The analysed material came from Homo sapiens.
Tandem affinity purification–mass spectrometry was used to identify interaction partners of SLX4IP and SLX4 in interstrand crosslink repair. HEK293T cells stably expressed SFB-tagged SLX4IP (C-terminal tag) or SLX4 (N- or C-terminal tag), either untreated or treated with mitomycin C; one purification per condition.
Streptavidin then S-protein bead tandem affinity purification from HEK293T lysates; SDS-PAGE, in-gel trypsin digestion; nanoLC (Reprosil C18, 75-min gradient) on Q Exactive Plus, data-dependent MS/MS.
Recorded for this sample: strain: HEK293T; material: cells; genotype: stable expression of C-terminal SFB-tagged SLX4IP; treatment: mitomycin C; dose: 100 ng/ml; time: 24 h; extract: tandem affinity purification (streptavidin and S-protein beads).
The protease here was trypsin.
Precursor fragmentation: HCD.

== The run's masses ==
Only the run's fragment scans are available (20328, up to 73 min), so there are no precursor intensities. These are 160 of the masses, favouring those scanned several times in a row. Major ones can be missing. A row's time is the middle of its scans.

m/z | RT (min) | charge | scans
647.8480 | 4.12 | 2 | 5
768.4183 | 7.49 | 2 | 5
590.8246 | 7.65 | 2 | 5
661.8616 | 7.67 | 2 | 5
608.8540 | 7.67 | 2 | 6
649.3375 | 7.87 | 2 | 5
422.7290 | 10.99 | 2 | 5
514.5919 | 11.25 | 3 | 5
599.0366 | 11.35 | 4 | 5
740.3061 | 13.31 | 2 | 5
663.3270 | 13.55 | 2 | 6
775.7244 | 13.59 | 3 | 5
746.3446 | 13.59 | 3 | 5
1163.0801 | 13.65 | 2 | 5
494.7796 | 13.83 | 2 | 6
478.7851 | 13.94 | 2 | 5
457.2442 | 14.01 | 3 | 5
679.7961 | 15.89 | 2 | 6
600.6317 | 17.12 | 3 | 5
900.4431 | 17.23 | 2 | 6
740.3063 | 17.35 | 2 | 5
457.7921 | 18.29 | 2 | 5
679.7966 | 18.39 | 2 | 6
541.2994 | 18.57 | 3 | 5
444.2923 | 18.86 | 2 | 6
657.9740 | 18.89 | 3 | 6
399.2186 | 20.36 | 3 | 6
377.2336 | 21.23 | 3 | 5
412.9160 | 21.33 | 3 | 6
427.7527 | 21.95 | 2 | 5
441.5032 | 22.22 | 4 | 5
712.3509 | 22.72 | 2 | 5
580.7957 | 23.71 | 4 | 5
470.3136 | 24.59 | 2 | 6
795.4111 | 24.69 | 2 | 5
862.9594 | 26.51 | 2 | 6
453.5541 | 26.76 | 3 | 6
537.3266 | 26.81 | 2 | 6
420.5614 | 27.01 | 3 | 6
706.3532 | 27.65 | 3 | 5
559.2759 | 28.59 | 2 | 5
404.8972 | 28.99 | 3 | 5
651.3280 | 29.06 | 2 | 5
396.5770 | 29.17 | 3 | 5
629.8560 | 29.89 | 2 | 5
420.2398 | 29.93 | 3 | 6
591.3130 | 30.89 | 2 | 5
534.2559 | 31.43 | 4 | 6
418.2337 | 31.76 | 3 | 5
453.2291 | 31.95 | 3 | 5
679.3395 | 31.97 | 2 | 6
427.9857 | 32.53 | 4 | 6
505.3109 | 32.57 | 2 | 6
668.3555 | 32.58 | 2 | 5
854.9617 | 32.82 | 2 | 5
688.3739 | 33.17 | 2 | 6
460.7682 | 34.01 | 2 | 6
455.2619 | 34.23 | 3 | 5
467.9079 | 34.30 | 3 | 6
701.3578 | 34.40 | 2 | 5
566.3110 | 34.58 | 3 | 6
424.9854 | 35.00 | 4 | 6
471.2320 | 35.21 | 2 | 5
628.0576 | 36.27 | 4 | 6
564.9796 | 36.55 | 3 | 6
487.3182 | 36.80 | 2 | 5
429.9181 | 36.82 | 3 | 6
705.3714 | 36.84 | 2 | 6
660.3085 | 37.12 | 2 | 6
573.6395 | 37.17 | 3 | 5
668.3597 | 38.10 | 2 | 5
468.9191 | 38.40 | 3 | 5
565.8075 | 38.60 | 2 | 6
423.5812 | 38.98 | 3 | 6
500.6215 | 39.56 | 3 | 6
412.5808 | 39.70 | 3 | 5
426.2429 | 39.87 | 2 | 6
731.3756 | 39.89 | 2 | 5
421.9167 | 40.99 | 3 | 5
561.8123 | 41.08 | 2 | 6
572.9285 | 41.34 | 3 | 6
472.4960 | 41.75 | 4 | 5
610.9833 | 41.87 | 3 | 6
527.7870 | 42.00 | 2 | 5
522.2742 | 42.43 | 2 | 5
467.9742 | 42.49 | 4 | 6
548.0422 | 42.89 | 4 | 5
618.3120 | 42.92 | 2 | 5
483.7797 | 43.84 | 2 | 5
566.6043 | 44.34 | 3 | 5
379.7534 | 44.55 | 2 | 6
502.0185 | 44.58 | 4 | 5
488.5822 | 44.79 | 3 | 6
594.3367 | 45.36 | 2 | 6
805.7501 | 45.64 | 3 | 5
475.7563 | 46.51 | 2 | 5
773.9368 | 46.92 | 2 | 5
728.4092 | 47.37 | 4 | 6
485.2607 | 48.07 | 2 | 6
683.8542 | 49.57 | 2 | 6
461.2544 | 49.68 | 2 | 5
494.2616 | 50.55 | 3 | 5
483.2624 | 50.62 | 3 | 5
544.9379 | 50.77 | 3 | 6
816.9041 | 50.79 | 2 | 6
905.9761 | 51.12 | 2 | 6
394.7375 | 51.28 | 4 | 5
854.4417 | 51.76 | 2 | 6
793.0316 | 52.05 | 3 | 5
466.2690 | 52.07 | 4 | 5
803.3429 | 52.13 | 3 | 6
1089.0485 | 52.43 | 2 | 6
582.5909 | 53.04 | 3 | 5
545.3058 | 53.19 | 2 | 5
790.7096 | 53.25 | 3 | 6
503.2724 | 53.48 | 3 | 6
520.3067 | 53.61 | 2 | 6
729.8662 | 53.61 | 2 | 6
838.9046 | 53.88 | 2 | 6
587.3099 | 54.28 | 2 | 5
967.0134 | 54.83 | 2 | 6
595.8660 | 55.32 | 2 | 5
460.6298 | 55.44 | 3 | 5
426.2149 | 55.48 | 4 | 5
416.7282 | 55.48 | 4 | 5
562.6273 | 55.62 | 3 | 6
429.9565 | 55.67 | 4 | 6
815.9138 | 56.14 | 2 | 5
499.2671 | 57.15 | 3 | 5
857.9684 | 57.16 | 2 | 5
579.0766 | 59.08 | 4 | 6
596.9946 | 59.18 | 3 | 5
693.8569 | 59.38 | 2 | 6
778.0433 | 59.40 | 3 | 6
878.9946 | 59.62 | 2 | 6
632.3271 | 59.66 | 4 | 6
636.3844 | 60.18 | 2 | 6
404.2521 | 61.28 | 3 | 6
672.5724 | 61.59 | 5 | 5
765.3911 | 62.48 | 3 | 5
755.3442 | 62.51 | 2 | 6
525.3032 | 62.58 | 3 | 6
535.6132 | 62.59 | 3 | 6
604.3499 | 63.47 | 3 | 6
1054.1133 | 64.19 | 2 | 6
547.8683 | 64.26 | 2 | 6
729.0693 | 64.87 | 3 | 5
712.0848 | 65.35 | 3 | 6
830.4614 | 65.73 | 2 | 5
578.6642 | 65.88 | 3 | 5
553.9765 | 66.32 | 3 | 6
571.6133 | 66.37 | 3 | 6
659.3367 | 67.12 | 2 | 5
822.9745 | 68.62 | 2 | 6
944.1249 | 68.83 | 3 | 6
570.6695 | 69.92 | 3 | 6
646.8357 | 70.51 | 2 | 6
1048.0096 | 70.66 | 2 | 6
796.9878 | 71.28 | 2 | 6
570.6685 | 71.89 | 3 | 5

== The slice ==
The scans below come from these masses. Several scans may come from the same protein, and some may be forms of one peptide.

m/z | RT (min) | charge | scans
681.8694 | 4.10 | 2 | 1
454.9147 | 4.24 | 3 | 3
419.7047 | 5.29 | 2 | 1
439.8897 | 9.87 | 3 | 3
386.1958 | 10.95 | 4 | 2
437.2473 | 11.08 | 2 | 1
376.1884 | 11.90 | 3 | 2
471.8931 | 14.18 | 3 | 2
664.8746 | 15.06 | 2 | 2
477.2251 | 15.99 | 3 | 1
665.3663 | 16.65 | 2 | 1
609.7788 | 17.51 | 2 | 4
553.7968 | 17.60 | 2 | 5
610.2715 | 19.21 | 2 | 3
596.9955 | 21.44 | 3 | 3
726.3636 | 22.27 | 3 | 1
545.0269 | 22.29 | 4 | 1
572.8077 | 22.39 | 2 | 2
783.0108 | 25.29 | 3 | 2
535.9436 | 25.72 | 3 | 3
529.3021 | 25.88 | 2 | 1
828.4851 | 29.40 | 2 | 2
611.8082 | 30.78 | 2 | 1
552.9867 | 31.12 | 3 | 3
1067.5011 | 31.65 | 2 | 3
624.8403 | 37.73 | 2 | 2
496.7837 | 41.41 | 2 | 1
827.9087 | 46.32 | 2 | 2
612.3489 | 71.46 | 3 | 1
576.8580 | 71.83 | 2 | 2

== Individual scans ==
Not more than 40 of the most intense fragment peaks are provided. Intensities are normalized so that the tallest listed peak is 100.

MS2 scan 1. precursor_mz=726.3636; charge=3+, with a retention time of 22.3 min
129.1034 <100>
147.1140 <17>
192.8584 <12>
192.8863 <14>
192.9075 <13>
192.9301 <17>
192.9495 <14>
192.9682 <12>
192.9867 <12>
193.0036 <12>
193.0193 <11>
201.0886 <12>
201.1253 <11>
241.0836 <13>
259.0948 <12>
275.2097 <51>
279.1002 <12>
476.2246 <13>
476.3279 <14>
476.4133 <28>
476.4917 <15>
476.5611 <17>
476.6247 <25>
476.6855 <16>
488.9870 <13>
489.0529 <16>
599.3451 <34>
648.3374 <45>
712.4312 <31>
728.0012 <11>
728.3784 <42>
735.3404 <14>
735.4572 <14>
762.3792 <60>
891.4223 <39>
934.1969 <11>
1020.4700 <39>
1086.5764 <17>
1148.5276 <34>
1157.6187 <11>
Putative peptide: KLEEVLSTEGAEENGNSDKK (confidence 0.99)
Identified fragments: 147.1140 [y1] | 275.2097 [y2] | 648.3374 [y6] | 762.3792 [y7] | 891.4223 [y8] | 1020.4700 [y9] | 1148.5276 [y11] | 599.3451 [b5] | 712.4312 [b6] | 1086.5764 [b10] | 1157.6187 [b11] | 129.1034 [y1-H2O] | 201.0886 [internal AE] | 201.1253 [internal LS] | 241.0836 [internal EE-H2O] | 259.0948 [internal EE]

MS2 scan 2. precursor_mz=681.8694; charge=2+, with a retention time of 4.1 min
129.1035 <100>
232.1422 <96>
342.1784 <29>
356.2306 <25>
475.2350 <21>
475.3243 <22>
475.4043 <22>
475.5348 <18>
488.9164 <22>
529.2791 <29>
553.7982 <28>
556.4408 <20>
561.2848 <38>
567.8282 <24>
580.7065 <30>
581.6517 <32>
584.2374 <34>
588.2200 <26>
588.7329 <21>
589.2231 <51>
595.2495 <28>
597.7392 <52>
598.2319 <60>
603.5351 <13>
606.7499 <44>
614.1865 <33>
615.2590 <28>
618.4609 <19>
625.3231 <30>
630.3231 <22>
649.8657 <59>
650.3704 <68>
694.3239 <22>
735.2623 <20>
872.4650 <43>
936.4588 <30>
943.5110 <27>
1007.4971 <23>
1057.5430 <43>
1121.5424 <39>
Putative peptide: IKNAGGKVTM[+15.9949]DGR (confidence 0.99)
Identified fragments: 232.1422 [y2] | 595.2495 [y5] | 694.3239 [y6] | 936.4588 [y9] | 1007.4971 [y10] | 1121.5424 [y11] | 625.3231 [y12++] | 356.2306 [b3] | 630.3231 [y6-CH4SO] | 872.4650 [y9-CH4SO] | 1057.5430 [y11-CH4SO] | 649.8657 [prec-CH4SO++] | 650.3704 [prec-CH4SO++ isotope]

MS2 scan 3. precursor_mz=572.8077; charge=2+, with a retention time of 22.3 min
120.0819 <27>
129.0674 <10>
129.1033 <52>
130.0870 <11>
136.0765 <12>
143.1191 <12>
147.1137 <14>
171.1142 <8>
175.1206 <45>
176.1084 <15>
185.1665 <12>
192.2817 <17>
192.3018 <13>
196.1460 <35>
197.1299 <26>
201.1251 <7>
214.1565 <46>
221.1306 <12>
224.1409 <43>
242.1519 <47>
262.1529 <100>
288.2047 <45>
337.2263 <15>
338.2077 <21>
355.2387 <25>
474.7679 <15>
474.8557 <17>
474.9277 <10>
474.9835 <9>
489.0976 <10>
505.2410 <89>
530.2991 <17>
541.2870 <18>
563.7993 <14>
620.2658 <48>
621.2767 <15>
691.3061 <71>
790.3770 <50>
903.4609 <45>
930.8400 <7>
Putative peptide: QLIVAN[+0.9840]AGDSR (confidence 0.99)
Identified fragments: 175.1206 [y1] | 262.1529 [y2] | 505.2410 [y5] | 620.2658 [y6] | 691.3061 [y7] | 790.3770 [y8] | 903.4609 [y9] | 242.1519 [b2] | 355.2387 [b3] | 224.1409 [b2-H2O] | 337.2263 [b3-H2O] | 338.2077 [b3-NH3] | 214.1565 [a2] | 563.7993 [prec-H2O++] | 129.0674 [internal AG] | 143.1191 [internal VA-CO] | 171.1142 [internal VA]

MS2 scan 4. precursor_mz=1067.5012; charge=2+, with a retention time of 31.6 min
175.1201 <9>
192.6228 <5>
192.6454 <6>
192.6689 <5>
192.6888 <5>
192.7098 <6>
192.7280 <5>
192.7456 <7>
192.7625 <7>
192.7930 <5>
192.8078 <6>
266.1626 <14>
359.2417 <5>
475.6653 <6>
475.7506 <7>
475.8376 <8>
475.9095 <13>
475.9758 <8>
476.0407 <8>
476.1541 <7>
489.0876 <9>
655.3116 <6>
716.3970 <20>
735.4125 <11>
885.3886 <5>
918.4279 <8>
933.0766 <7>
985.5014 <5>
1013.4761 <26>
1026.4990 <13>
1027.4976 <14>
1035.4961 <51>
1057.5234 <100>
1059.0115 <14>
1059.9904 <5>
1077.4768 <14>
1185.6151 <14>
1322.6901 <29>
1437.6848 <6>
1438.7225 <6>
Putative peptide: ALDM[+15.9949]SYDHKPEDEVELAR (confidence 0.90)
Identified fragments: 175.1201 [y1] | 359.2417 [y3] | 716.3970 [y6] | 1057.5234 [y9] | 1185.6151 [y10] | 1322.6901 [y11] | 1077.4768 [b9] | 1013.4761 [b9-CH4SO] | 1035.4961 [prec-CH4SO++]

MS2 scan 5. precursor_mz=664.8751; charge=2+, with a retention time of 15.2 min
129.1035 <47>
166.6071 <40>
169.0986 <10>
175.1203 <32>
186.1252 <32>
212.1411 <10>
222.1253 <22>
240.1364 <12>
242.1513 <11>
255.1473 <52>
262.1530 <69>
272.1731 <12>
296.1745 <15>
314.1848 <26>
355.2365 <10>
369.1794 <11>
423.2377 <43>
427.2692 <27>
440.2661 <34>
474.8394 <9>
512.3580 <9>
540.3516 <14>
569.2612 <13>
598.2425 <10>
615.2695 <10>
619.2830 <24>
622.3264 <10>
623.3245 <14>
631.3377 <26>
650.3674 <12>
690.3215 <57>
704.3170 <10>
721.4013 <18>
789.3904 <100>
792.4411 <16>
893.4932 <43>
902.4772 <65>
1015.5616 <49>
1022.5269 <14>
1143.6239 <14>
Putative peptide: GKQLIVANAGDSR (confidence 0.99)
Identified fragments: 175.1203 [y1] | 262.1530 [y2] | 619.2830 [y6] | 690.3215 [y7] | 789.3904 [y8] | 902.4772 [y9] | 1015.5616 [y10] | 1143.6239 [y11] | 186.1252 [b2] | 314.1848 [b3] | 427.2692 [b4] | 540.3516 [b5] | 169.0986 [b2-NH3] | 296.1745 [b3-H2O] | 512.3580 [a5] | 242.1513 [internal QL] | 355.2365 [internal QLI]

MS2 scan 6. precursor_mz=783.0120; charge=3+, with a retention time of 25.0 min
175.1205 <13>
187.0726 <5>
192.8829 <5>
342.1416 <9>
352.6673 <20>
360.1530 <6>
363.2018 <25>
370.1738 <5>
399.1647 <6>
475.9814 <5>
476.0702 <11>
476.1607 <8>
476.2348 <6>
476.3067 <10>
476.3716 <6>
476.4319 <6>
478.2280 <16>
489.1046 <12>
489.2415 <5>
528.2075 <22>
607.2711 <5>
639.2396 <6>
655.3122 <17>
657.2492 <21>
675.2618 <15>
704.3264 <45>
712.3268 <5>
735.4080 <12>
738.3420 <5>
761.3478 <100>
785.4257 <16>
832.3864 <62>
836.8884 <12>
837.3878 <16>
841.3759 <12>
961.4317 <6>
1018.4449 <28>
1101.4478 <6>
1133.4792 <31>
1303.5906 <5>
Putative peptide: SGGGTGEEPGSQGLN[+0.9840]GEAGPEDSTR (confidence 0.99)
Identified fragments: 175.1205 [y1] | 363.2018 [y3] | 478.2280 [y4] | 607.2711 [y5] | 704.3264 [y6] | 352.6673 [y6++] | 761.3478 [y7] | 832.3864 [y8] | 961.4317 [y9] | 1018.4449 [y10] | 1133.4792 [y11] | 1303.5906 [y13] | 836.8884 [y17++] | 360.1530 [b5] | 675.2618 [b8] | 1101.4478 [b13] | 342.1416 [b5-H2O] | 399.1647 [b6-H2O] | 528.2075 [b7-H2O] | 657.2492 [b8-H2O] | 187.0726 [internal GE] | 370.1738 [internal PGSQ] | 837.3878 [y17++ isotope]

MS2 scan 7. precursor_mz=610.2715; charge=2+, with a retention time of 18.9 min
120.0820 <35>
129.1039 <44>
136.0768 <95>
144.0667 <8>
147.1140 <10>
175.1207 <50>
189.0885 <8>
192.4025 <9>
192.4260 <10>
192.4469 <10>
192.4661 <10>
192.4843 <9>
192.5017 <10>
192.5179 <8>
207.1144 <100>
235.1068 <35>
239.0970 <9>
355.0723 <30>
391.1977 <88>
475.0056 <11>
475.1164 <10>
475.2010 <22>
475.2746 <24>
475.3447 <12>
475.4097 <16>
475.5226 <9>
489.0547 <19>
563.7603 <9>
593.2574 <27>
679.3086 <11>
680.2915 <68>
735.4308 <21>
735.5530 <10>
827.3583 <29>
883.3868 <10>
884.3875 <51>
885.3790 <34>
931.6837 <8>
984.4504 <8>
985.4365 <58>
Putative peptide: AYTGFSSN[+0.9840]SER (confidence 0.98)
Identified fragments: 175.1207 [y1] | 391.1977 [y3] | 593.2574 [y5] | 680.2915 [y6] | 827.3583 [y7] | 884.3875 [y8] | 985.4365 [y9] | 235.1068 [b2] | 207.1144 [a2] | 120.0820 [immonium F] | 136.0768 [immonium Y]

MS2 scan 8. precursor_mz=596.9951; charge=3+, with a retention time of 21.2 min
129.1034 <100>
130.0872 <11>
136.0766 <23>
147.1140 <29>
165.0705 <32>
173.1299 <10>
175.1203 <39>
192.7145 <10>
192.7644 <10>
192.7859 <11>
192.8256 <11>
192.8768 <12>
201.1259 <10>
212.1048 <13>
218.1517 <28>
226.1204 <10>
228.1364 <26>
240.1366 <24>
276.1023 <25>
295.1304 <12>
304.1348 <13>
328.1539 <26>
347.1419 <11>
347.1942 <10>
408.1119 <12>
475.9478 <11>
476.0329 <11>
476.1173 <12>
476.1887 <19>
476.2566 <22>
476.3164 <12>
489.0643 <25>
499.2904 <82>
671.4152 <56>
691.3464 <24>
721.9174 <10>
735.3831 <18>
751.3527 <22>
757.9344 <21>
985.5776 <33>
Putative peptide: M[+15.9949]QASIEKGGSLPKVEAK (confidence 0.90)
Identified fragments: 147.1140 [y1] | 218.1517 [y2] | 347.1942 [y3] | 671.4152 [y6] | 985.5776 [y10] | 721.9174 [y14++] | 276.1023 [b2] | 347.1419 [b3] | 129.1034 [y1-H2O] | 130.0872 [y1-NH3] | 201.1259 [y2-NH3] | 212.1048 [b2-CH4SO]

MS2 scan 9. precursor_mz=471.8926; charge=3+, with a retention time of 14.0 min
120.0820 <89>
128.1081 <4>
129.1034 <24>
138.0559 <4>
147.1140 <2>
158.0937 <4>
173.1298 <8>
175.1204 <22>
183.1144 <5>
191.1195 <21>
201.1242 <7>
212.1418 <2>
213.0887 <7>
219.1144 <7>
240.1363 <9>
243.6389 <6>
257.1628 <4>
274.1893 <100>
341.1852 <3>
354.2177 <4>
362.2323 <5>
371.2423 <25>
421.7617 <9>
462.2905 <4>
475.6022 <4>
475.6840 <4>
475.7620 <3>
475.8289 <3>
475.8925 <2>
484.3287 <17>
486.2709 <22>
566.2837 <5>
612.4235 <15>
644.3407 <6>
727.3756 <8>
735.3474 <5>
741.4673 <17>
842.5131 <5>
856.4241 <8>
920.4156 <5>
Putative peptide: FAM[+15.9949]KEM[+15.9949]GTPDVR (confidence 0.99)
Identified fragments: 175.1204 [y1] | 274.1893 [y2] | 486.2709 [y4] | 243.6389 [y4++] | 644.3407 [y6] | 920.4156 [y8] | 219.1144 [b2] | 158.0937 [y1-NH3] | 257.1628 [y2-NH3] | 727.3756 [y7-CH4SO] | 856.4241 [y8-CH4SO] | 191.1195 [a2] | 213.0887 [internal PD] | 120.0820 [immonium F]
Likely interfering peptide: VTEKIPVR [z=2] - 201.1242 [b2] | 371.2423 [y3] | 484.3287 [y4] | 612.4235 [y5] | 741.4673 [y6] | 842.5131 [y7]

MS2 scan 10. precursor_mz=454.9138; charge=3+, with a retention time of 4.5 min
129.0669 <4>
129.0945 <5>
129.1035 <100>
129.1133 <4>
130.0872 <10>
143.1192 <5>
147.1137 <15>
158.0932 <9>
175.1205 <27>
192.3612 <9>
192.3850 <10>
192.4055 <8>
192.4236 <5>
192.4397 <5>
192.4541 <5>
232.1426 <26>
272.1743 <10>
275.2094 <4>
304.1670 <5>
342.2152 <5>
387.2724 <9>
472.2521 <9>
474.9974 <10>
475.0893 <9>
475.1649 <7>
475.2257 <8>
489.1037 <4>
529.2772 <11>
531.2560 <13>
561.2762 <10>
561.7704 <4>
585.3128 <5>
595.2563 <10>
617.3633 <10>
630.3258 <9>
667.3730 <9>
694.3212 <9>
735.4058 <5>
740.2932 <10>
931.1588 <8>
Same neutral mass as scan 2, in a different charge state and at about the same time. Recurring here: that scan's y2, y5 and y6.
Putative peptide: IKNAGGKVTM[+15.9949]DGR (confidence 0.90)
Identified fragments: 175.1205 [y1] | 232.1426 [y2] | 595.2563 [y5] | 694.3212 [y6] | 561.2762 [y11++] | 158.0932 [y1-NH3] | 531.2560 [y5-CH4SO] | 630.3258 [y6-CH4SO] | 529.2772 [y11-CH4SO++] | 342.2152 [internal GGKV] | 129.1133 [immonium R]

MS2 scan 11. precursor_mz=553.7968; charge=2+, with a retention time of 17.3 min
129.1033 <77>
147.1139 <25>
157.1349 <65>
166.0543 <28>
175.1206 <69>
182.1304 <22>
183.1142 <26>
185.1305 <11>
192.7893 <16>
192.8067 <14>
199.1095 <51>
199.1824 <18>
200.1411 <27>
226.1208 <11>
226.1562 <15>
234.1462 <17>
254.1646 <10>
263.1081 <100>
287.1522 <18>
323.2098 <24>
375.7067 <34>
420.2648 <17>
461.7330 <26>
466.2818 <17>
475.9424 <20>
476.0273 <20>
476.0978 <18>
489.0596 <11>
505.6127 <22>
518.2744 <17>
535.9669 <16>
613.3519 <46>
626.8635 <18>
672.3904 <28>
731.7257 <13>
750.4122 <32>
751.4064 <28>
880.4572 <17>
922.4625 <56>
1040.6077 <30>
Putative peptide: AIGDHFYKR (confidence 0.99)
Identified fragments: 175.1206 [y1] | 466.2818 [y3] | 613.3519 [y4] | 750.4122 [y5] | 375.7067 [y5++] | 922.4625 [y7] | 461.7330 [y7++] | 518.2744 [y8++] | 185.1305 [b2] | 157.1349 [a2]

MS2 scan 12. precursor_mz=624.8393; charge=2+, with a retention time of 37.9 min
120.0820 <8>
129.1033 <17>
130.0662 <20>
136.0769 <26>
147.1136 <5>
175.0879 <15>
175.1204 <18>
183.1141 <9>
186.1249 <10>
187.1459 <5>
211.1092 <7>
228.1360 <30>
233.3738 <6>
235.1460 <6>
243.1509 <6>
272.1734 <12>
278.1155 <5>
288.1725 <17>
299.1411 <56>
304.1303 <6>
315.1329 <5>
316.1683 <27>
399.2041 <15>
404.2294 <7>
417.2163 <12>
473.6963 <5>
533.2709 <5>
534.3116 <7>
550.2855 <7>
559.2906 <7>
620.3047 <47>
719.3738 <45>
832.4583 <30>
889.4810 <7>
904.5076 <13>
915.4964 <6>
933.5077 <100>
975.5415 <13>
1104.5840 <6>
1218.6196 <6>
Putative peptide: LW[+15.9949]TLVSEQTR (confidence 0.75)
Identified fragments: 175.1204 [y1] | 404.2294 [y3] | 533.2709 [y4] | 620.3047 [y5] | 719.3738 [y6] | 832.4583 [y7] | 933.5077 [y8] | 316.1683 [b2] | 417.2163 [b3] | 915.4964 [y8-H2O] | 559.2906 [y9-H2O++] | 399.2041 [b3-H2O] | 288.1725 [a2] | 304.1303 [internal W[+15.9949]T]

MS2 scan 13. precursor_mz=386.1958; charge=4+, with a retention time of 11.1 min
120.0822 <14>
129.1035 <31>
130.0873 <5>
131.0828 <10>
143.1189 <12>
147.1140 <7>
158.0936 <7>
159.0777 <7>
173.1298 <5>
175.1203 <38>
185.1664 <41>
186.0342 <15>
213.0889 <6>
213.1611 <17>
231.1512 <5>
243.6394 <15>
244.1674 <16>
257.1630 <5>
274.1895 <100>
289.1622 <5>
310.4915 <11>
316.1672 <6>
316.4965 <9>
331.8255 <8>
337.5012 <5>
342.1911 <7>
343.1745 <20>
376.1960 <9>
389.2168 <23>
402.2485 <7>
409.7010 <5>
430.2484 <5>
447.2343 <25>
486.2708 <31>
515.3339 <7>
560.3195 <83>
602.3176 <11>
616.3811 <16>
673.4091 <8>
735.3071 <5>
Relative to scan 9, this peptide measures about 128.10 Da heavier. The peaks in common include that scan's y1, y2, y4 and y4++.
Putative peptide: KFAM[+15.9949]KEM[+15.9949]GTPDVR (confidence 0.90)
Identified fragments: 175.1203 [y1] | 274.1895 [y2] | 389.2168 [y3] | 486.2708 [y4] | 243.6394 [y4++] | 376.1960 [b6++] | 158.0936 [y1-NH3] | 257.1630 [y2-NH3] | 430.2484 [b4-CH4SO] | 120.0822 [immonium F]

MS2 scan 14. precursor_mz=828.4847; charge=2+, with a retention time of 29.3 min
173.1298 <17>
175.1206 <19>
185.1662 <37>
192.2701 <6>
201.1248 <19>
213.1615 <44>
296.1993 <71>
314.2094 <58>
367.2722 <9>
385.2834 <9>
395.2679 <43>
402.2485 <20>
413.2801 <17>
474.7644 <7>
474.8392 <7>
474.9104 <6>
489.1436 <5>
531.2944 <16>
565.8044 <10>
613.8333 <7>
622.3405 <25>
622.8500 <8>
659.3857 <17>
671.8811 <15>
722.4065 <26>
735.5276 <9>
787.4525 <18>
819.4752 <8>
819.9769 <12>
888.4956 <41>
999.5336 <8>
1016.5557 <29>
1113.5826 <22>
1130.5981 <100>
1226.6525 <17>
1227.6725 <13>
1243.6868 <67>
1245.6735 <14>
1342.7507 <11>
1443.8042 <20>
Putative peptide: VLTVINQTQKENLR (confidence 0.99)
Identified fragments: 175.1206 [y1] | 402.2485 [y3] | 531.2944 [y4] | 659.3857 [y5] | 787.4525 [y6] | 888.4956 [y7] | 1016.5557 [y8] | 1130.5981 [y9] | 565.8044 [y9++] | 1243.6868 [y10] | 622.3405 [y10++] | 1342.7507 [y11] | 671.8811 [y11++] | 1443.8042 [y12] | 722.4065 [y12++] | 213.1615 [b2] | 314.2094 [b3] | 413.2801 [b4] | 999.5336 [y8-NH3] | 1113.5826 [y9-NH3] | 1226.6525 [y10-NH3] | 613.8333 [y10-NH3++] | 296.1993 [b3-H2O] | 395.2679 [b4-H2O] | 185.1662 [a2] | 385.2834 [a4] | 819.4752 [prec-H2O++] | 819.9769 [prec-NH3++] | 173.1298 [internal TV-CO] | 201.1248 [internal TV]

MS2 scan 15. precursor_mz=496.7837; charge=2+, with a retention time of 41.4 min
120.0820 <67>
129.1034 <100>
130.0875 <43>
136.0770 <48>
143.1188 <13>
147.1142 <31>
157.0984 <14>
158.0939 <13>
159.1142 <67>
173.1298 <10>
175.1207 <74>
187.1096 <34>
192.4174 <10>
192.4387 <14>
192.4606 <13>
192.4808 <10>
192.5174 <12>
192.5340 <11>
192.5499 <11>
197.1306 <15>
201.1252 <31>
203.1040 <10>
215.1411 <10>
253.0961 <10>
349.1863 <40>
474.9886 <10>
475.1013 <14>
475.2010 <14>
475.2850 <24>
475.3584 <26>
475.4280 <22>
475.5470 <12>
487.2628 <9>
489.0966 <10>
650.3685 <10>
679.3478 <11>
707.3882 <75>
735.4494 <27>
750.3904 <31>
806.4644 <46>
Putative peptide: SVVGFLSQR (confidence 0.99)
Identified fragments: 175.1207 [y1] | 650.3685 [y5] | 707.3882 [y6] | 806.4644 [y7] | 187.1096 [b2] | 158.0939 [y1-NH3] | 159.1142 [a2] | 120.0820 [immonium F]

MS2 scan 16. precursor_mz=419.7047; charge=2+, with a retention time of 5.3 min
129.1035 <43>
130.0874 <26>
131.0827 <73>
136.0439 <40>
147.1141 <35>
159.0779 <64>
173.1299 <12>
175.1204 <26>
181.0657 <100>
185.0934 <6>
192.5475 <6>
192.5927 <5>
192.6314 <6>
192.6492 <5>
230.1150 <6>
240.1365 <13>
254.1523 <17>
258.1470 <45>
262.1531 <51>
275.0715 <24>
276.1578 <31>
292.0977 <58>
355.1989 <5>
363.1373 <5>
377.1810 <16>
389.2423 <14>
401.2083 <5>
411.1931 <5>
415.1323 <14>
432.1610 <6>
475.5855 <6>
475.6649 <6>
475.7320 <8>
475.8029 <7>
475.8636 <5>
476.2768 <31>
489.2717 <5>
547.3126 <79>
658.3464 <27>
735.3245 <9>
Putative peptide: M[+31.9898]QASIEK (confidence 0.90)
Identified fragments: 147.1141 [y1] | 276.1578 [y2] | 389.2423 [y3] | 476.2768 [y4] | 547.3126 [y5] | 292.0977 [b2] | 363.1373 [b3] | 129.1035 [y1-H2O] | 130.0874 [y1-NH3] | 258.1470 [y2-H2O] | 658.3464 [y6-NH3] | 275.0715 [b2-NH3] | 432.1610 [b4-H2O] | 136.0439 [a1] | 411.1931 [prec-NH3++] | 131.0827 [internal AS-CO] | 159.0779 [internal AS] | 401.2083 [internal ASIE]

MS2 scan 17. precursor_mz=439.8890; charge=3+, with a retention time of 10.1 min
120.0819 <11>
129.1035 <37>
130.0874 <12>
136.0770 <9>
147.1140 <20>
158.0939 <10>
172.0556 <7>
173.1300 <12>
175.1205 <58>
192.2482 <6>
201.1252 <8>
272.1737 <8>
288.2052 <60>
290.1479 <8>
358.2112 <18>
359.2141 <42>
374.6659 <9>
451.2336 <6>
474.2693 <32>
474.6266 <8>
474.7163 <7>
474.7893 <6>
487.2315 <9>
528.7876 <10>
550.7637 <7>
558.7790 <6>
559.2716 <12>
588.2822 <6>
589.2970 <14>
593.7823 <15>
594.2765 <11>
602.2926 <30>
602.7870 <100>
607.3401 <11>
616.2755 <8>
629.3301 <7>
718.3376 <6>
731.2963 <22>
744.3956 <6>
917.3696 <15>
Putative peptide: ISQRDEN[+0.9840]GELR (confidence 0.99)
Identified fragments: 175.1205 [y1] | 288.2052 [y2] | 474.2693 [y4] | 589.2970 [y5] | 718.3376 [y6] | 559.2716 [y9++] | 602.7870 [y10++] | 201.1252 [b2] | 158.0939 [y1-NH3] | 550.7637 [y9-NH3++] | 593.7823 [y10-H2O++] | 594.2765 [y10-NH3++] | 173.1300 [a2] | 487.2315 [internal SQRD]

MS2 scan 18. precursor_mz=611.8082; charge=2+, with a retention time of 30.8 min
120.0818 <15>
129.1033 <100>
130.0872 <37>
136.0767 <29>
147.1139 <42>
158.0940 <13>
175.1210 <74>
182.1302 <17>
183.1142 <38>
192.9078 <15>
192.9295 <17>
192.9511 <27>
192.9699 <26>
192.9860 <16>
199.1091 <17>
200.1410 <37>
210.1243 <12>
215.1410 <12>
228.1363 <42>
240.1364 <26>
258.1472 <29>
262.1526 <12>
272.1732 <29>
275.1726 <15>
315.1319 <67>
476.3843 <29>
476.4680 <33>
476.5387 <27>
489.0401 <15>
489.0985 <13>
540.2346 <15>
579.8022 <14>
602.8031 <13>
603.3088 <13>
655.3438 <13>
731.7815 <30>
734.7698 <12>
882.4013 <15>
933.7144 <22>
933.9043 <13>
Putative peptide: QVLDNLTM[+31.9898]EK (confidence 0.40)
Identified fragments: 147.1139 [y1] | 540.2346 [y4] | 882.4013 [y7] | 228.1363 [b2] | 129.1033 [y1-H2O] | 130.0872 [y1-NH3] | 258.1472 [y2-H2O] | 210.1243 [b2-H2O] | 200.1410 [a2] | 602.8031 [prec-H2O++] | 603.3088 [prec-H2O++ isotope]

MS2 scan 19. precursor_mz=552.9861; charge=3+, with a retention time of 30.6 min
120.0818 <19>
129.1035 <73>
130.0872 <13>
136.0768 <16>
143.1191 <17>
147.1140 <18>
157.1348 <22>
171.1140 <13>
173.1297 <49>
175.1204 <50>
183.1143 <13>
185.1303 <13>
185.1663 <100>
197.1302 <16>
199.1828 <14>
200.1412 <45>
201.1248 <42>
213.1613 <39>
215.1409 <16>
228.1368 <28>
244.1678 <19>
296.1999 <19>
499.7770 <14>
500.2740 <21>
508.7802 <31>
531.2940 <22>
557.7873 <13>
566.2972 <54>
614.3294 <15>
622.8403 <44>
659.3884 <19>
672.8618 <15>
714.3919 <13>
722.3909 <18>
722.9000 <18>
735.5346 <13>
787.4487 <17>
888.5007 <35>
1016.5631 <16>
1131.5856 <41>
Relative to scan 14, the neutral mass is about 0.98 Da heavier. Shared peaks include that scan's b2, y1, y4, y5, y6, y7 and y8. Moved by the same mass, divided by the ion's charge: that scan's y9 to 1131.5856, y9++ to 566.2972, y10++ to 622.8403, y12++ to 722.9000.
Putative peptide: VLTVIN[+0.9840]QTQKENLR (confidence 0.99)
Identified fragments: 175.1204 [y1] | 531.2940 [y4] | 659.3884 [y5] | 787.4487 [y6] | 888.5007 [y7] | 1016.5631 [y8] | 508.7802 [y8++] | 1131.5856 [y9] | 566.2972 [y9++] | 622.8403 [y10++] | 722.9000 [y12++] | 213.1613 [b2] | 499.7770 [y8-H2O++] | 500.2740 [y8-NH3++] | 557.7873 [y9-NH3++] | 614.3294 [y10-NH3++] | 714.3919 [y12-NH3++] | 296.1999 [b3-H2O] | 185.1663 [a2] | 173.1297 [internal TV-CO] | 183.1143 [internal TV-H2O] | 197.1302 [internal LT-H2O] | 200.1412 [internal NL-CO] | 201.1248 [internal TV] | 215.1409 [internal LT] | 228.1368 [internal NL]

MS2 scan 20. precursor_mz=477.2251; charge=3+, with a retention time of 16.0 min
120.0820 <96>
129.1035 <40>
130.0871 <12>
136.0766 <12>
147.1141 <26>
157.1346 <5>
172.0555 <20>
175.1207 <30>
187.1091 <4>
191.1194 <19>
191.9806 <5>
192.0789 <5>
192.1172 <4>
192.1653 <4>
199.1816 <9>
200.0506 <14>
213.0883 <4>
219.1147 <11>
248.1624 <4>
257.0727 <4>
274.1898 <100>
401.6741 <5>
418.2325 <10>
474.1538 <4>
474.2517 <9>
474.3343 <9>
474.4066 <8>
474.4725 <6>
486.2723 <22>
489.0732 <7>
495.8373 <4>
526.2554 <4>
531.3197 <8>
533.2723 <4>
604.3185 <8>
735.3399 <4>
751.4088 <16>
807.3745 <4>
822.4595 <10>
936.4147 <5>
Relative to scan 9, this peptide measures about 16.00 Da heavier. The peaks in common include that scan's b2, y1, y2 and y4. Shifted by that mass: that scan's y8 to 936.4147.
Putative peptide: FAM[+15.9949]KEM[+31.9898]GTPDVR (confidence 0.85)
Identified fragments: 175.1207 [y1] | 274.1898 [y2] | 486.2723 [y4] | 807.3745 [y7] | 936.4147 [y8] | 219.1147 [b2] | 191.1194 [a2] | 213.0883 [internal PD] | 120.0820 [immonium F]

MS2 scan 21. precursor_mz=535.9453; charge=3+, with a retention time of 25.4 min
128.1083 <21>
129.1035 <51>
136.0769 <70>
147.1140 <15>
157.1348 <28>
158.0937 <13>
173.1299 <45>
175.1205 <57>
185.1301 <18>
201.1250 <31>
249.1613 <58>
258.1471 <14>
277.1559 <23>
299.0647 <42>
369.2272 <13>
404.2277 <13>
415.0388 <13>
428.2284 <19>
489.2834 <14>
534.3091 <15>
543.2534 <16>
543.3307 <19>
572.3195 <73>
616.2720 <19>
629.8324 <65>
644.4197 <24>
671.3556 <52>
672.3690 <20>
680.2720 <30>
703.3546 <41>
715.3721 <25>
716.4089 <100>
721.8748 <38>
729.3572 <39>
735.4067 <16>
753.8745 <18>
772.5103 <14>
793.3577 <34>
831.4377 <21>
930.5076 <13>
Putative peptide: VTM[+15.9949]DGRVN[+0.9840]GGLNLSR (confidence 0.99)
Identified fragments: 175.1205 [y1] | 489.2834 [y4] | 716.4089 [y7] | 831.4377 [y8] | 930.5076 [y9] | 572.3195 [y11++] | 629.8324 [y12++] | 703.3546 [y13++] | 753.8745 [y14++] | 201.1250 [b2] | 158.0937 [y1-NH3] | 671.3556 [y13-CH4SO++] | 721.8748 [y14-CH4SO++] | 173.1299 [a2] | 428.2284 [internal DGRV]

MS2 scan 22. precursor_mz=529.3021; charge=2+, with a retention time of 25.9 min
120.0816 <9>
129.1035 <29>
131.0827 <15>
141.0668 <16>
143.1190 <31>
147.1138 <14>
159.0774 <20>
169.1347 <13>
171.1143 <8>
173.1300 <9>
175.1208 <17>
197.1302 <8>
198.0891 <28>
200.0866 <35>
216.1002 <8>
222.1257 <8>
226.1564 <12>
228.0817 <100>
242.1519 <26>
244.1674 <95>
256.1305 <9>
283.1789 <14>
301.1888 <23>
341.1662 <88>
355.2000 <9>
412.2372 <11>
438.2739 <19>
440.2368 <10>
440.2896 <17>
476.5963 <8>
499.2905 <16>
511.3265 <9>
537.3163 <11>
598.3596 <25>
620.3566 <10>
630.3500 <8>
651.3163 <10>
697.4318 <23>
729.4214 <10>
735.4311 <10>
Putative peptide: GLGAVLSPSEK (confidence 0.65)
Identified fragments: 147.1138 [y1] | 171.1143 [b2] | 511.3265 [b6] | 598.3596 [b7] | 129.1035 [y1-H2O] | 143.1190 [a2]

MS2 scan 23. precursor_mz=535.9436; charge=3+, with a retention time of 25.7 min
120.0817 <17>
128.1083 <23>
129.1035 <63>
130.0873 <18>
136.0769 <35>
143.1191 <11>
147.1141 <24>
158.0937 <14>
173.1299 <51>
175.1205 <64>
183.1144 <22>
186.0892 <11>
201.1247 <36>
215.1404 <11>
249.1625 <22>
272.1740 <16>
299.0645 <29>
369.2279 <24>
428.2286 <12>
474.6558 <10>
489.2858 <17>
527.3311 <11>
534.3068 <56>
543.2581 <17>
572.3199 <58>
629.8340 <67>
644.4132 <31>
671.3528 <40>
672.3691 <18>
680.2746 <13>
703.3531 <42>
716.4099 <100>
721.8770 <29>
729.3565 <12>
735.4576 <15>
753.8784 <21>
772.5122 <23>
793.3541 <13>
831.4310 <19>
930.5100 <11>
The same precursor as scan 21 and at about the same time. Recurring here: that scan's y4, y7, y8, y9, y11++, y12++, y13++ and y14++.
Putative peptide: VTM[+15.9949]DGRVN[+0.9840]GGLNLSR (confidence 0.99)
Identified fragments: 175.1205 [y1] | 489.2858 [y4] | 716.4099 [y7] | 831.4310 [y8] | 930.5100 [y9] | 572.3199 [y11++] | 629.8340 [y12++] | 703.3531 [y13++] | 753.8784 [y14++] | 201.1247 [b2] | 158.0937 [y1-NH3] | 671.3528 [y13-CH4SO++] | 721.8770 [y14-CH4SO++] | 183.1144 [b2-H2O] | 173.1299 [a2] | 428.2286 [internal DGRV]

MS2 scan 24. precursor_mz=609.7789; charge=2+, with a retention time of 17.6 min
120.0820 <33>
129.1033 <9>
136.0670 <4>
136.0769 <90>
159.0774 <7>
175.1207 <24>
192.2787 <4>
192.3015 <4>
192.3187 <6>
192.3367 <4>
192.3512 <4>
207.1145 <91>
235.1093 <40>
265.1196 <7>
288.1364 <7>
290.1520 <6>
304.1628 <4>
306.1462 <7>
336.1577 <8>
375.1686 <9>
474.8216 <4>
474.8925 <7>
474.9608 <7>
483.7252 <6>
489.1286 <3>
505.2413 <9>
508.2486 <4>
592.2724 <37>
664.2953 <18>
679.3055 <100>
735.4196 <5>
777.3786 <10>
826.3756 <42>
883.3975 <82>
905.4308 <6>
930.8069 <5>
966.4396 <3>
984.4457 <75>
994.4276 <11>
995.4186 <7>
Compared with scan 7, the neutral mass is about 0.99 Da lighter. Shared peaks include that scan's b2 and y1. Shifted by that mass: scan 7's y5 to 592.2724, y6 to 679.3055, y7 to 826.3756, y8 to 883.3975, y9 to 984.4457.
Putative peptide: AYTGFSSNSER (confidence 0.99)
Identified fragments: 175.1207 [y1] | 304.1628 [y2] | 505.2413 [y4] | 592.2724 [y5] | 679.3055 [y6] | 826.3756 [y7] | 883.3975 [y8] | 984.4457 [y9] | 235.1093 [b2] | 336.1577 [b3] | 966.4396 [y9-H2O] | 483.7252 [y9-H2O++] | 375.1686 [b4-H2O] | 207.1145 [a2] | 159.0774 [internal TG] | 265.1196 [internal YT] | 288.1364 [internal TGF-H2O] | 306.1462 [internal TGF] | 120.0820 [immonium F] | 136.0769 [immonium Y]

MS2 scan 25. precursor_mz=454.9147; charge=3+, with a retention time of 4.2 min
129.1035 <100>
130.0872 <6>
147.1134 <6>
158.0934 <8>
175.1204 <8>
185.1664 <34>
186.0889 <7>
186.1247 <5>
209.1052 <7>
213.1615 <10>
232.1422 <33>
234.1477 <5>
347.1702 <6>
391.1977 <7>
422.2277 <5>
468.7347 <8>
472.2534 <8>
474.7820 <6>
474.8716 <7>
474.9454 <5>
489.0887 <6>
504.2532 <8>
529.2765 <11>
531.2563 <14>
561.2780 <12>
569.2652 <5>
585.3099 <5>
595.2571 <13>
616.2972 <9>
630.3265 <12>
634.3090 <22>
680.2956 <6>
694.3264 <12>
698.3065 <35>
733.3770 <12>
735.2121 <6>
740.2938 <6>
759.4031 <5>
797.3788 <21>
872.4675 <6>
Same neutral mass as scan 2, in a different charge state and at about the same time. Recurring here: scan 2's y2, y5 and y6.
Putative peptide: IKNAGGKVTM[+15.9949]DGR (confidence 0.99)
Identified fragments: 175.1204 [y1] | 232.1422 [y2] | 347.1702 [y3] | 595.2571 [y5] | 694.3264 [y6] | 468.7347 [y9++] | 504.2532 [y10++] | 561.2780 [y11++] | 158.0934 [y1-NH3] | 531.2563 [y5-CH4SO] | 630.3265 [y6-CH4SO] | 872.4675 [y9-CH4SO] | 472.2534 [y10-CH4SO++] | 529.2765 [y11-CH4SO++] | 186.0889 [internal AGG]

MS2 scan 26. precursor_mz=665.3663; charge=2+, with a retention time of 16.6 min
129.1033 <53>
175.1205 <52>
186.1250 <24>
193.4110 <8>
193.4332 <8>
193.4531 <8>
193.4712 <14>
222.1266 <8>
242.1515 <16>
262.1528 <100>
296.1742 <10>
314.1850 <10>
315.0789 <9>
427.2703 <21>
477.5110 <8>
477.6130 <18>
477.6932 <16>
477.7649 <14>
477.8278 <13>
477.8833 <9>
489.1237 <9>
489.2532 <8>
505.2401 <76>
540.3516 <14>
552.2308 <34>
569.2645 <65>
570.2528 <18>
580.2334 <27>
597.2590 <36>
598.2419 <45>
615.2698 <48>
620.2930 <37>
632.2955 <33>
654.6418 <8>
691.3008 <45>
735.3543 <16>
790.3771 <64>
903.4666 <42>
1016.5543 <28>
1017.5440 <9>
Compared with scan 5, this peptide measures about 0.98 Da heavier. Recurring here: scan 5's b2, b3, b4, b5, y1 and y2. Shifted by that mass: that scan's y7 to 691.3008, y8 to 790.3771, y9 to 903.4666, y10 to 1016.5543.
Putative peptide: GKQLIVAN[+0.9840]AGDSR (confidence 0.98)
Identified fragments: 175.1205 [y1] | 262.1528 [y2] | 505.2401 [y5] | 691.3008 [y7] | 790.3771 [y8] | 903.4666 [y9] | 1016.5543 [y10] | 186.1250 [b2] | 314.1850 [b3] | 427.2703 [b4] | 540.3516 [b5] | 296.1742 [b3-H2O] | 242.1515 [internal QL]

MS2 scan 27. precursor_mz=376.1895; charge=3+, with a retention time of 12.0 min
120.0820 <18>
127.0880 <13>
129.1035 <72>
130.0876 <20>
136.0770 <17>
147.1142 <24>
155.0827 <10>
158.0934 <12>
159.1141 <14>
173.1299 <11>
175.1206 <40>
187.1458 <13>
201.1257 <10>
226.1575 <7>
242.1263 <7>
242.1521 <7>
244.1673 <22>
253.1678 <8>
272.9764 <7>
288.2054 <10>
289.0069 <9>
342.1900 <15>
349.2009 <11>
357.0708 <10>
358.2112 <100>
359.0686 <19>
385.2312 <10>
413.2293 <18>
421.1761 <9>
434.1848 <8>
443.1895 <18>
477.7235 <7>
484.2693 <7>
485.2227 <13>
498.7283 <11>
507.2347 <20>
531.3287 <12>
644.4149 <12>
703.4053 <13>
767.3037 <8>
Putative peptide: no confident match

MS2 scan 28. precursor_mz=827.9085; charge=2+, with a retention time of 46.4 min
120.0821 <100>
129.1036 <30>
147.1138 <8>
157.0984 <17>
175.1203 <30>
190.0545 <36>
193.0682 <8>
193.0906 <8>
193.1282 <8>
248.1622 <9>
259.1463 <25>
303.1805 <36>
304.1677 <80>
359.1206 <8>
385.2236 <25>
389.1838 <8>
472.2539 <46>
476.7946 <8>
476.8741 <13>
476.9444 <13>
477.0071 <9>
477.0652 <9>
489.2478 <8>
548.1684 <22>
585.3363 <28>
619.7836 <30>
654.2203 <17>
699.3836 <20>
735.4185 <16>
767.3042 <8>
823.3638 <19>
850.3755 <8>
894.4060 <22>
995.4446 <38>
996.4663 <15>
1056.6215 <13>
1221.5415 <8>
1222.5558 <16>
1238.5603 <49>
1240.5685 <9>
Putative peptide: unassigned

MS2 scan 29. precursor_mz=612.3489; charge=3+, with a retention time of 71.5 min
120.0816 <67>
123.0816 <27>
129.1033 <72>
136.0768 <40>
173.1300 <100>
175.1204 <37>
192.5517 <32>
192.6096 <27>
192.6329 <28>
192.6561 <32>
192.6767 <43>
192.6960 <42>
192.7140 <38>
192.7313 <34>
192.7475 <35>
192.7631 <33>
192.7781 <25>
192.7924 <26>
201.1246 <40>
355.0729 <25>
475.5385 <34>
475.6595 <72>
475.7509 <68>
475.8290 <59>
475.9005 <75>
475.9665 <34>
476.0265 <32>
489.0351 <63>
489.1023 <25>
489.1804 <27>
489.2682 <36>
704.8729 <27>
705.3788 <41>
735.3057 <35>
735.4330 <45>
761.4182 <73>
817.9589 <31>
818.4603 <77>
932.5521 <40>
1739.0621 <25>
Putative peptide: SLLIDFFRGPTVSNIR (confidence 0.90)
Identified fragments: 175.1204 [y1] | 704.8729 [y12++] | 761.4182 [y13++] | 817.9589 [y14++] | 201.1246 [b2] | 818.4603 [b7-H2O] | 173.1300 [a2] | 120.0816 [immonium F] | 705.3788 [y12++ isotope]

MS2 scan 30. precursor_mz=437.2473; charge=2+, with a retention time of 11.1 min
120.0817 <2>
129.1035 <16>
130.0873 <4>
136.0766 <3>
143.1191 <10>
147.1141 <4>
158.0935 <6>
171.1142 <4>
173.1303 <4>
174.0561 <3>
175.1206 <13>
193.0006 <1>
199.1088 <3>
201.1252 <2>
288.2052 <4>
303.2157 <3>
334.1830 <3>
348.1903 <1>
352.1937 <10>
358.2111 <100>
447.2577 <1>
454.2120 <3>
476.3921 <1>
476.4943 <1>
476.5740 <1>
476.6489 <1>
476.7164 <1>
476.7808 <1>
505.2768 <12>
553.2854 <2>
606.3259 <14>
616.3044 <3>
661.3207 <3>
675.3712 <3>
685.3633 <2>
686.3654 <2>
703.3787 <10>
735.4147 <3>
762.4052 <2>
Putative peptide: GLPTTTQR (confidence 0.99)
Identified fragments: 175.1206 [y1] | 505.2768 [y4] | 606.3259 [y5] | 703.3787 [y6] | 352.1937 [y6++] | 171.1142 [b2] | 158.0935 [y1-NH3] | 685.3633 [y6-H2O] | 143.1191 [a2]

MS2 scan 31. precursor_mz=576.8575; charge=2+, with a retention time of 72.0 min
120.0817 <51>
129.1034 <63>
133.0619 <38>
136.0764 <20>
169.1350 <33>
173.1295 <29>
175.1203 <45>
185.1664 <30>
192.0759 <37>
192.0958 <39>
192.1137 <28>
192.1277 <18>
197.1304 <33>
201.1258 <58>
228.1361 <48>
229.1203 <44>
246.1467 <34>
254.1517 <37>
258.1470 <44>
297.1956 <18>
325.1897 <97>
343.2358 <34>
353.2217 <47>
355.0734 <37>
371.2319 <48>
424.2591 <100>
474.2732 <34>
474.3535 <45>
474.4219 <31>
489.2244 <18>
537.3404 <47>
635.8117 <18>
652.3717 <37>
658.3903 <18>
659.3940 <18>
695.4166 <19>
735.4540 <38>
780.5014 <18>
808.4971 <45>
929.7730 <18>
Putative peptide: none found

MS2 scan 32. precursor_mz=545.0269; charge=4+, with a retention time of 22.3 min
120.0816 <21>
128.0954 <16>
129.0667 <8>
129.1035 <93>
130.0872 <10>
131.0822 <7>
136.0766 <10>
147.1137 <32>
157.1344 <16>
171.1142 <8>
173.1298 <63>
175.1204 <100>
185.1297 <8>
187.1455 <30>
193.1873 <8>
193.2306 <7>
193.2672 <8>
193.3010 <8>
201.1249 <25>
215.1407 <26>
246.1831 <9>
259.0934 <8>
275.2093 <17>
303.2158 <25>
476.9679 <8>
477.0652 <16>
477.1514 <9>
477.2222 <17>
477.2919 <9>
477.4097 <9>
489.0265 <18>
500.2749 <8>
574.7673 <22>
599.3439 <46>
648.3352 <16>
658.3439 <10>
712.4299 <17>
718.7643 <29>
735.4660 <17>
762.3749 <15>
The same neutral mass as scan 1, at another charge and at about the same time. Shared peaks include that scan's b5, b6, y1, y2, y6 and y7.
Putative peptide: KLEEVLSTEGAEENGNSDKK (confidence 0.90)
Identified fragments: 147.1137 [y1] | 275.2093 [y2] | 648.3352 [y6] | 762.3749 [y7] | 574.7673 [y11++] | 500.2749 [b4] | 599.3439 [b5] | 712.4299 [b6] | 129.1035 [y1-H2O] | 130.0872 [y1-NH3]

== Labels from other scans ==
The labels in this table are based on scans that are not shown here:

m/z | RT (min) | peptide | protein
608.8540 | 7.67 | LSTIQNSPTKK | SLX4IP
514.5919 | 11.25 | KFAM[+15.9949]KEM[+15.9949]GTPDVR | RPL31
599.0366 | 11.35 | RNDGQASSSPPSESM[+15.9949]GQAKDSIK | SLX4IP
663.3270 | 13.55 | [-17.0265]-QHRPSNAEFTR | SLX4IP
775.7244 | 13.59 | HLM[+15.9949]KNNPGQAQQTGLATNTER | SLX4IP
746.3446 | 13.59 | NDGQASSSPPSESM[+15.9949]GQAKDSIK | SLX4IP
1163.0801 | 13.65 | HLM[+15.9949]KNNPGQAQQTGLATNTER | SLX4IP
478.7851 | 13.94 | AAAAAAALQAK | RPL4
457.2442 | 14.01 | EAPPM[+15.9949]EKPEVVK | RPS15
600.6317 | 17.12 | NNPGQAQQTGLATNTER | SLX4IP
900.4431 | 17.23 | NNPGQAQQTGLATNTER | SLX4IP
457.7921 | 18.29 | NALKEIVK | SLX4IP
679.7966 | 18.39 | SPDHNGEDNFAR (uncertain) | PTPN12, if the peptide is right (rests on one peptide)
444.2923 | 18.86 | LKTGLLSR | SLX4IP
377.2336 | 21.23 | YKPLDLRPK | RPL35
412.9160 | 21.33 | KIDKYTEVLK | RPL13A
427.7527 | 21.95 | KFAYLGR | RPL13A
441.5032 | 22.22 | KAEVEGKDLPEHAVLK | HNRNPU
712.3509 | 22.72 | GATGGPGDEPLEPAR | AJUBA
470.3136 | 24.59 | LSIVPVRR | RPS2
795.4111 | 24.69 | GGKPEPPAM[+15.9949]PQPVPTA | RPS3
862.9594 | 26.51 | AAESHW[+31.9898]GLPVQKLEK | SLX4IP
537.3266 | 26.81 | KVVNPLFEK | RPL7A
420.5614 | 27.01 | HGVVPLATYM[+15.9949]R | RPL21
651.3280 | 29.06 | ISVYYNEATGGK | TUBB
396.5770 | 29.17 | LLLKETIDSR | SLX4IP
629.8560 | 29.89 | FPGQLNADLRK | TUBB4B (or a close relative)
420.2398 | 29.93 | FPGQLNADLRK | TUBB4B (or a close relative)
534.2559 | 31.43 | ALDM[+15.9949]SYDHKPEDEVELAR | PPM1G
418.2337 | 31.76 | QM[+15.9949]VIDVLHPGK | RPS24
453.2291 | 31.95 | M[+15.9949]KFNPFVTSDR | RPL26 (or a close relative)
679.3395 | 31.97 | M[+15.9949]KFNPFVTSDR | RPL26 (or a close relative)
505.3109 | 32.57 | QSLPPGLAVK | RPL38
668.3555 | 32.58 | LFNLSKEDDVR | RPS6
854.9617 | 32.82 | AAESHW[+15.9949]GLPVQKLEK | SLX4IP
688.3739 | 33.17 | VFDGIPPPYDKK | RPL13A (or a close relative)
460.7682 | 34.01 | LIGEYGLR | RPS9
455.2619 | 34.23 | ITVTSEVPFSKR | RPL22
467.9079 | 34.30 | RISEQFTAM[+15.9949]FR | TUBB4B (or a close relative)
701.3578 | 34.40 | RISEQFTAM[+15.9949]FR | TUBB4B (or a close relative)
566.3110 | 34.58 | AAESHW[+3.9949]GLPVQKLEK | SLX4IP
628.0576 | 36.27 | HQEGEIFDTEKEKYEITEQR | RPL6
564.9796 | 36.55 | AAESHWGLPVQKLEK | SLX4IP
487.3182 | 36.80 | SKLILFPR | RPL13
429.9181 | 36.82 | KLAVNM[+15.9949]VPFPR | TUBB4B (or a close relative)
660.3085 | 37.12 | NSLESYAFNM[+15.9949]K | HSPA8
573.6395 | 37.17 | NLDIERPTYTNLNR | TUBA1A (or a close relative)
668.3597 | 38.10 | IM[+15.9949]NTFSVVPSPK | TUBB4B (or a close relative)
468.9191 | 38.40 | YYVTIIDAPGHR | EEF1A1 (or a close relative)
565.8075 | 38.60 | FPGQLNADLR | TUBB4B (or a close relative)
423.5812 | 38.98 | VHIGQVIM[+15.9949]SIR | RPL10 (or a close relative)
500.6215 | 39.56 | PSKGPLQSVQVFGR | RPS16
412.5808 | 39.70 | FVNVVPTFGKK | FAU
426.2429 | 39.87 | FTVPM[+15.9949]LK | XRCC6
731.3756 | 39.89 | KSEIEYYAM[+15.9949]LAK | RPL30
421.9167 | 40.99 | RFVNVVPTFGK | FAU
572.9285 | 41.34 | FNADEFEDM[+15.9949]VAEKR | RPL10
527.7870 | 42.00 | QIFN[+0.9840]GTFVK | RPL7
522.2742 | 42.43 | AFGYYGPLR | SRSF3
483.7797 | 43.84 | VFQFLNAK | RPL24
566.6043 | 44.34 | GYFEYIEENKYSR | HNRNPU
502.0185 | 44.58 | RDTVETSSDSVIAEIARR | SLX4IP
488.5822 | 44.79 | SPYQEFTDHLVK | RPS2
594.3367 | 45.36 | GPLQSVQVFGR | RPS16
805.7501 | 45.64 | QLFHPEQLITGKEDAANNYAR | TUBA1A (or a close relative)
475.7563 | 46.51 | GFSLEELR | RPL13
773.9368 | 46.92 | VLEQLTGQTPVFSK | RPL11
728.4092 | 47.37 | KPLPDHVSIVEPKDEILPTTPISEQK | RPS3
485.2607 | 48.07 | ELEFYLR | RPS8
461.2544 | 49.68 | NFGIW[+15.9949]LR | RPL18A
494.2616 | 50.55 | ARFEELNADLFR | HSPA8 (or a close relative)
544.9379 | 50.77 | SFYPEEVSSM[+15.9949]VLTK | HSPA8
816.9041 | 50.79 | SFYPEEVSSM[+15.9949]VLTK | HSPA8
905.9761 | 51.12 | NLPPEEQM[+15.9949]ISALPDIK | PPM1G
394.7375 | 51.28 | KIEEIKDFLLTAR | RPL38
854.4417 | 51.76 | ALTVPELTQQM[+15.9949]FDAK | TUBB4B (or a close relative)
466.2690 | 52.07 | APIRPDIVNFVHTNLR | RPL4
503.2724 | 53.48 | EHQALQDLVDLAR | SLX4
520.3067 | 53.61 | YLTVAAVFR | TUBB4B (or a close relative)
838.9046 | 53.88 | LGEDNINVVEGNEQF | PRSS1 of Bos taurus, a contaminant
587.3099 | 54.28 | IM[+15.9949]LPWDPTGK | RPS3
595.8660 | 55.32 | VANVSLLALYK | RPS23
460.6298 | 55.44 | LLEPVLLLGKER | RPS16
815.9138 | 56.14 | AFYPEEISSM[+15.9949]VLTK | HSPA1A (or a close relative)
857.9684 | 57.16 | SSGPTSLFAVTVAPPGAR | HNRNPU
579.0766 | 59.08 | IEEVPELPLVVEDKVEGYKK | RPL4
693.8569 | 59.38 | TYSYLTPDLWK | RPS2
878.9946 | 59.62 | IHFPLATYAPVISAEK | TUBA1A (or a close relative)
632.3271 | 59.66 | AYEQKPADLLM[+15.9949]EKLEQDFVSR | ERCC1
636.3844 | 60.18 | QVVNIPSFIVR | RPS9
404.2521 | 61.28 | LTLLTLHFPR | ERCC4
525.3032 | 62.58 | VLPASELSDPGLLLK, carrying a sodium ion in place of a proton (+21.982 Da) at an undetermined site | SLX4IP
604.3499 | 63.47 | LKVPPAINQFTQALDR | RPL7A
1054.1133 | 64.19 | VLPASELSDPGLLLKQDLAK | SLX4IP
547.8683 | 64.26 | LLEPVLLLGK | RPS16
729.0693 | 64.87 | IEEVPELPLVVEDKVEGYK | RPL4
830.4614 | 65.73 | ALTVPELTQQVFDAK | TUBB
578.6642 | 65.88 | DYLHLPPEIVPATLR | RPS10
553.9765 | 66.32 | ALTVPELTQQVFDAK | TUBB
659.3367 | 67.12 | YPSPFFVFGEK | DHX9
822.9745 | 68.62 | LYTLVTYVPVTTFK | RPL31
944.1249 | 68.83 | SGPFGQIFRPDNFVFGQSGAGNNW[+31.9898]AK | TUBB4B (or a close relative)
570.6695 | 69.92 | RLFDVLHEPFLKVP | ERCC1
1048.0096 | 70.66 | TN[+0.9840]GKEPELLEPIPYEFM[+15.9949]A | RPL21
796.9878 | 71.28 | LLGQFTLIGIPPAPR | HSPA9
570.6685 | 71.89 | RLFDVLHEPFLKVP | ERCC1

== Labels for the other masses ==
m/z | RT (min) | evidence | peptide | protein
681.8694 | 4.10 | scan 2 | IKNAGGKVTM[+15.9949]DGR | PPM1G
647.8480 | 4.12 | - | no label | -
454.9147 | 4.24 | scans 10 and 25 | IKNAGGKVTM[+15.9949]DGR | PPM1G
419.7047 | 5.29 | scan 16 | M[+31.9898]QASIEK | NPM1
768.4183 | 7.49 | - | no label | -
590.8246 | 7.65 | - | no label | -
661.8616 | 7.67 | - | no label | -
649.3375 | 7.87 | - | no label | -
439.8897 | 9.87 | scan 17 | ISQRDEN[+0.9840]GELR | PPM1G
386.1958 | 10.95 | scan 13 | KFAM[+15.9949]KEM[+15.9949]GTPDVR | RPL31
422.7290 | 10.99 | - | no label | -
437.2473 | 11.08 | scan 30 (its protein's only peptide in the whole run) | GLPTTTQR | PABPC4 (or a close relative) (rests on one peptide)
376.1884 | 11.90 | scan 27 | no label | -
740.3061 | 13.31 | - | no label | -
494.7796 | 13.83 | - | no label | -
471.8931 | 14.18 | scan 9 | FAM[+15.9949]KEM[+15.9949]GTPDVR | RPL31
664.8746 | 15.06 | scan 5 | GKQLIVANAGDSR | PPM1G
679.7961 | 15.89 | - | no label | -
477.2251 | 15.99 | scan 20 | FAM[+15.9949]KEM[+31.9898]GTPDVR | RPL31
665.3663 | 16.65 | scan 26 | GKQLIVAN[+0.9840]AGDSR | PPM1G
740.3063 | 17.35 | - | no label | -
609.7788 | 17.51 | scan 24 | AYTGFSSNSER | PPM1G
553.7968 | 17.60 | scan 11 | AIGDHFYKR | PPM1G
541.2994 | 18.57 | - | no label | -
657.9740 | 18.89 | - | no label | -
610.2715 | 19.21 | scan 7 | AYTGFSSN[+0.9840]SER | PPM1G
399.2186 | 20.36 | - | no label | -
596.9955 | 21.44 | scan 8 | M[+15.9949]QASIEKGGSLPKVEAK | NPM1
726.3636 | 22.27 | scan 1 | KLEEVLSTEGAEENGNSDKK | PPM1G
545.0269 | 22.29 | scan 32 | KLEEVLSTEGAEENGNSDKK | PPM1G
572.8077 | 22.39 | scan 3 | QLIVAN[+0.9840]AGDSR | PPM1G
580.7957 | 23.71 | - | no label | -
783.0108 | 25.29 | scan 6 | SGGGTGEEPGSQGLN[+0.9840]GEAGPEDSTR | PPM1G
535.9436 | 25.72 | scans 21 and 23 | VTM[+15.9949]DGRVN[+0.9840]GGLNLSR | PPM1G
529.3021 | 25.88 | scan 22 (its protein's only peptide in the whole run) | GLGAVLSPSEK (uncertain) | IRAK3, if the peptide is right (rests on one peptide)
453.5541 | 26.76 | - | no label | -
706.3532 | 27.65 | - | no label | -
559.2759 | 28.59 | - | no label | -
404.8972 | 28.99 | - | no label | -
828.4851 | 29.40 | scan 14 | VLTVINQTQKENLR | RPL35
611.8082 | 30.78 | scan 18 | QVLDNLTM[+31.9898]EK (only a guess) | KRT9 (or a close relative), a contaminant, if the peptide is right
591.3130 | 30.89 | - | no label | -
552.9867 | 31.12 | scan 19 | VLTVIN[+0.9840]QTQKENLR | RPL35
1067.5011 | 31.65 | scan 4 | ALDM[+15.9949]SYDHKPEDEVELAR | PPM1G
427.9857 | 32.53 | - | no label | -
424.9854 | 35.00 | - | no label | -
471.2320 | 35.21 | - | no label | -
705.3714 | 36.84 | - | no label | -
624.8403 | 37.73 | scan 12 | LW[+15.9949]TLVSEQTR (uncertain) | RPL27A, if the peptide is right
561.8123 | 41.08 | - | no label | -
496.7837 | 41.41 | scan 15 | SVVGFLSQR | DCAF5
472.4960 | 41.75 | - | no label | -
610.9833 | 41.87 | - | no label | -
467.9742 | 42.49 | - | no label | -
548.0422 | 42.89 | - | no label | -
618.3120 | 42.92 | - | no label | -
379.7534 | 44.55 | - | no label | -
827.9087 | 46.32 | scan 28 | no label | -
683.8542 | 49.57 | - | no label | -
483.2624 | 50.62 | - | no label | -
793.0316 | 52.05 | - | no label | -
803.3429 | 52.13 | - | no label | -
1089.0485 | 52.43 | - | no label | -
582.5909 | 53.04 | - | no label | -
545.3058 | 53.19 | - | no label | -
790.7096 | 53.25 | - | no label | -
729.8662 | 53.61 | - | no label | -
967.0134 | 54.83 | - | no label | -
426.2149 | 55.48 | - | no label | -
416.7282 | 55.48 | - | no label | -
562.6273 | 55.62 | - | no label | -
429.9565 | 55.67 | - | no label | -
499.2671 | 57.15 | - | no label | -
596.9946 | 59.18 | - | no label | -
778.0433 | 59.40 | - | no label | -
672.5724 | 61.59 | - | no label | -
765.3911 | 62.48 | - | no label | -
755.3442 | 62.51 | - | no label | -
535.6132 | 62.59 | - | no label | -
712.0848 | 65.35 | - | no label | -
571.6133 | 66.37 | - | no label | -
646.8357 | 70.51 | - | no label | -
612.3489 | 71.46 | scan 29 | SLLIDFFRGPTVSNIR | RPF2
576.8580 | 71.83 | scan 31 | no label | -

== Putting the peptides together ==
- Scans 1, 2, 3, 4, 5, 6, 7, 10, 11, 17, 21, 23, 24, 25, 26 and 32: 10 peptides of Protein phosphatase 1G (PPM1G, O15355). These scans cover residues 173-197, 210-220, 338-350, 359-407, 460-470 and 521-540 of its 546 residues.
- Scans 8 and 16: 2 peptides of Nucleophosmin (NPM1, P06748). These scans cover residues 251-267 of its 294 residues.
- Scans 9, 13 and 20: 2 peptides of Large ribosomal subunit protein eL31 (RPL31, P62899). These scans cover residues 51-63 of its 125 residues.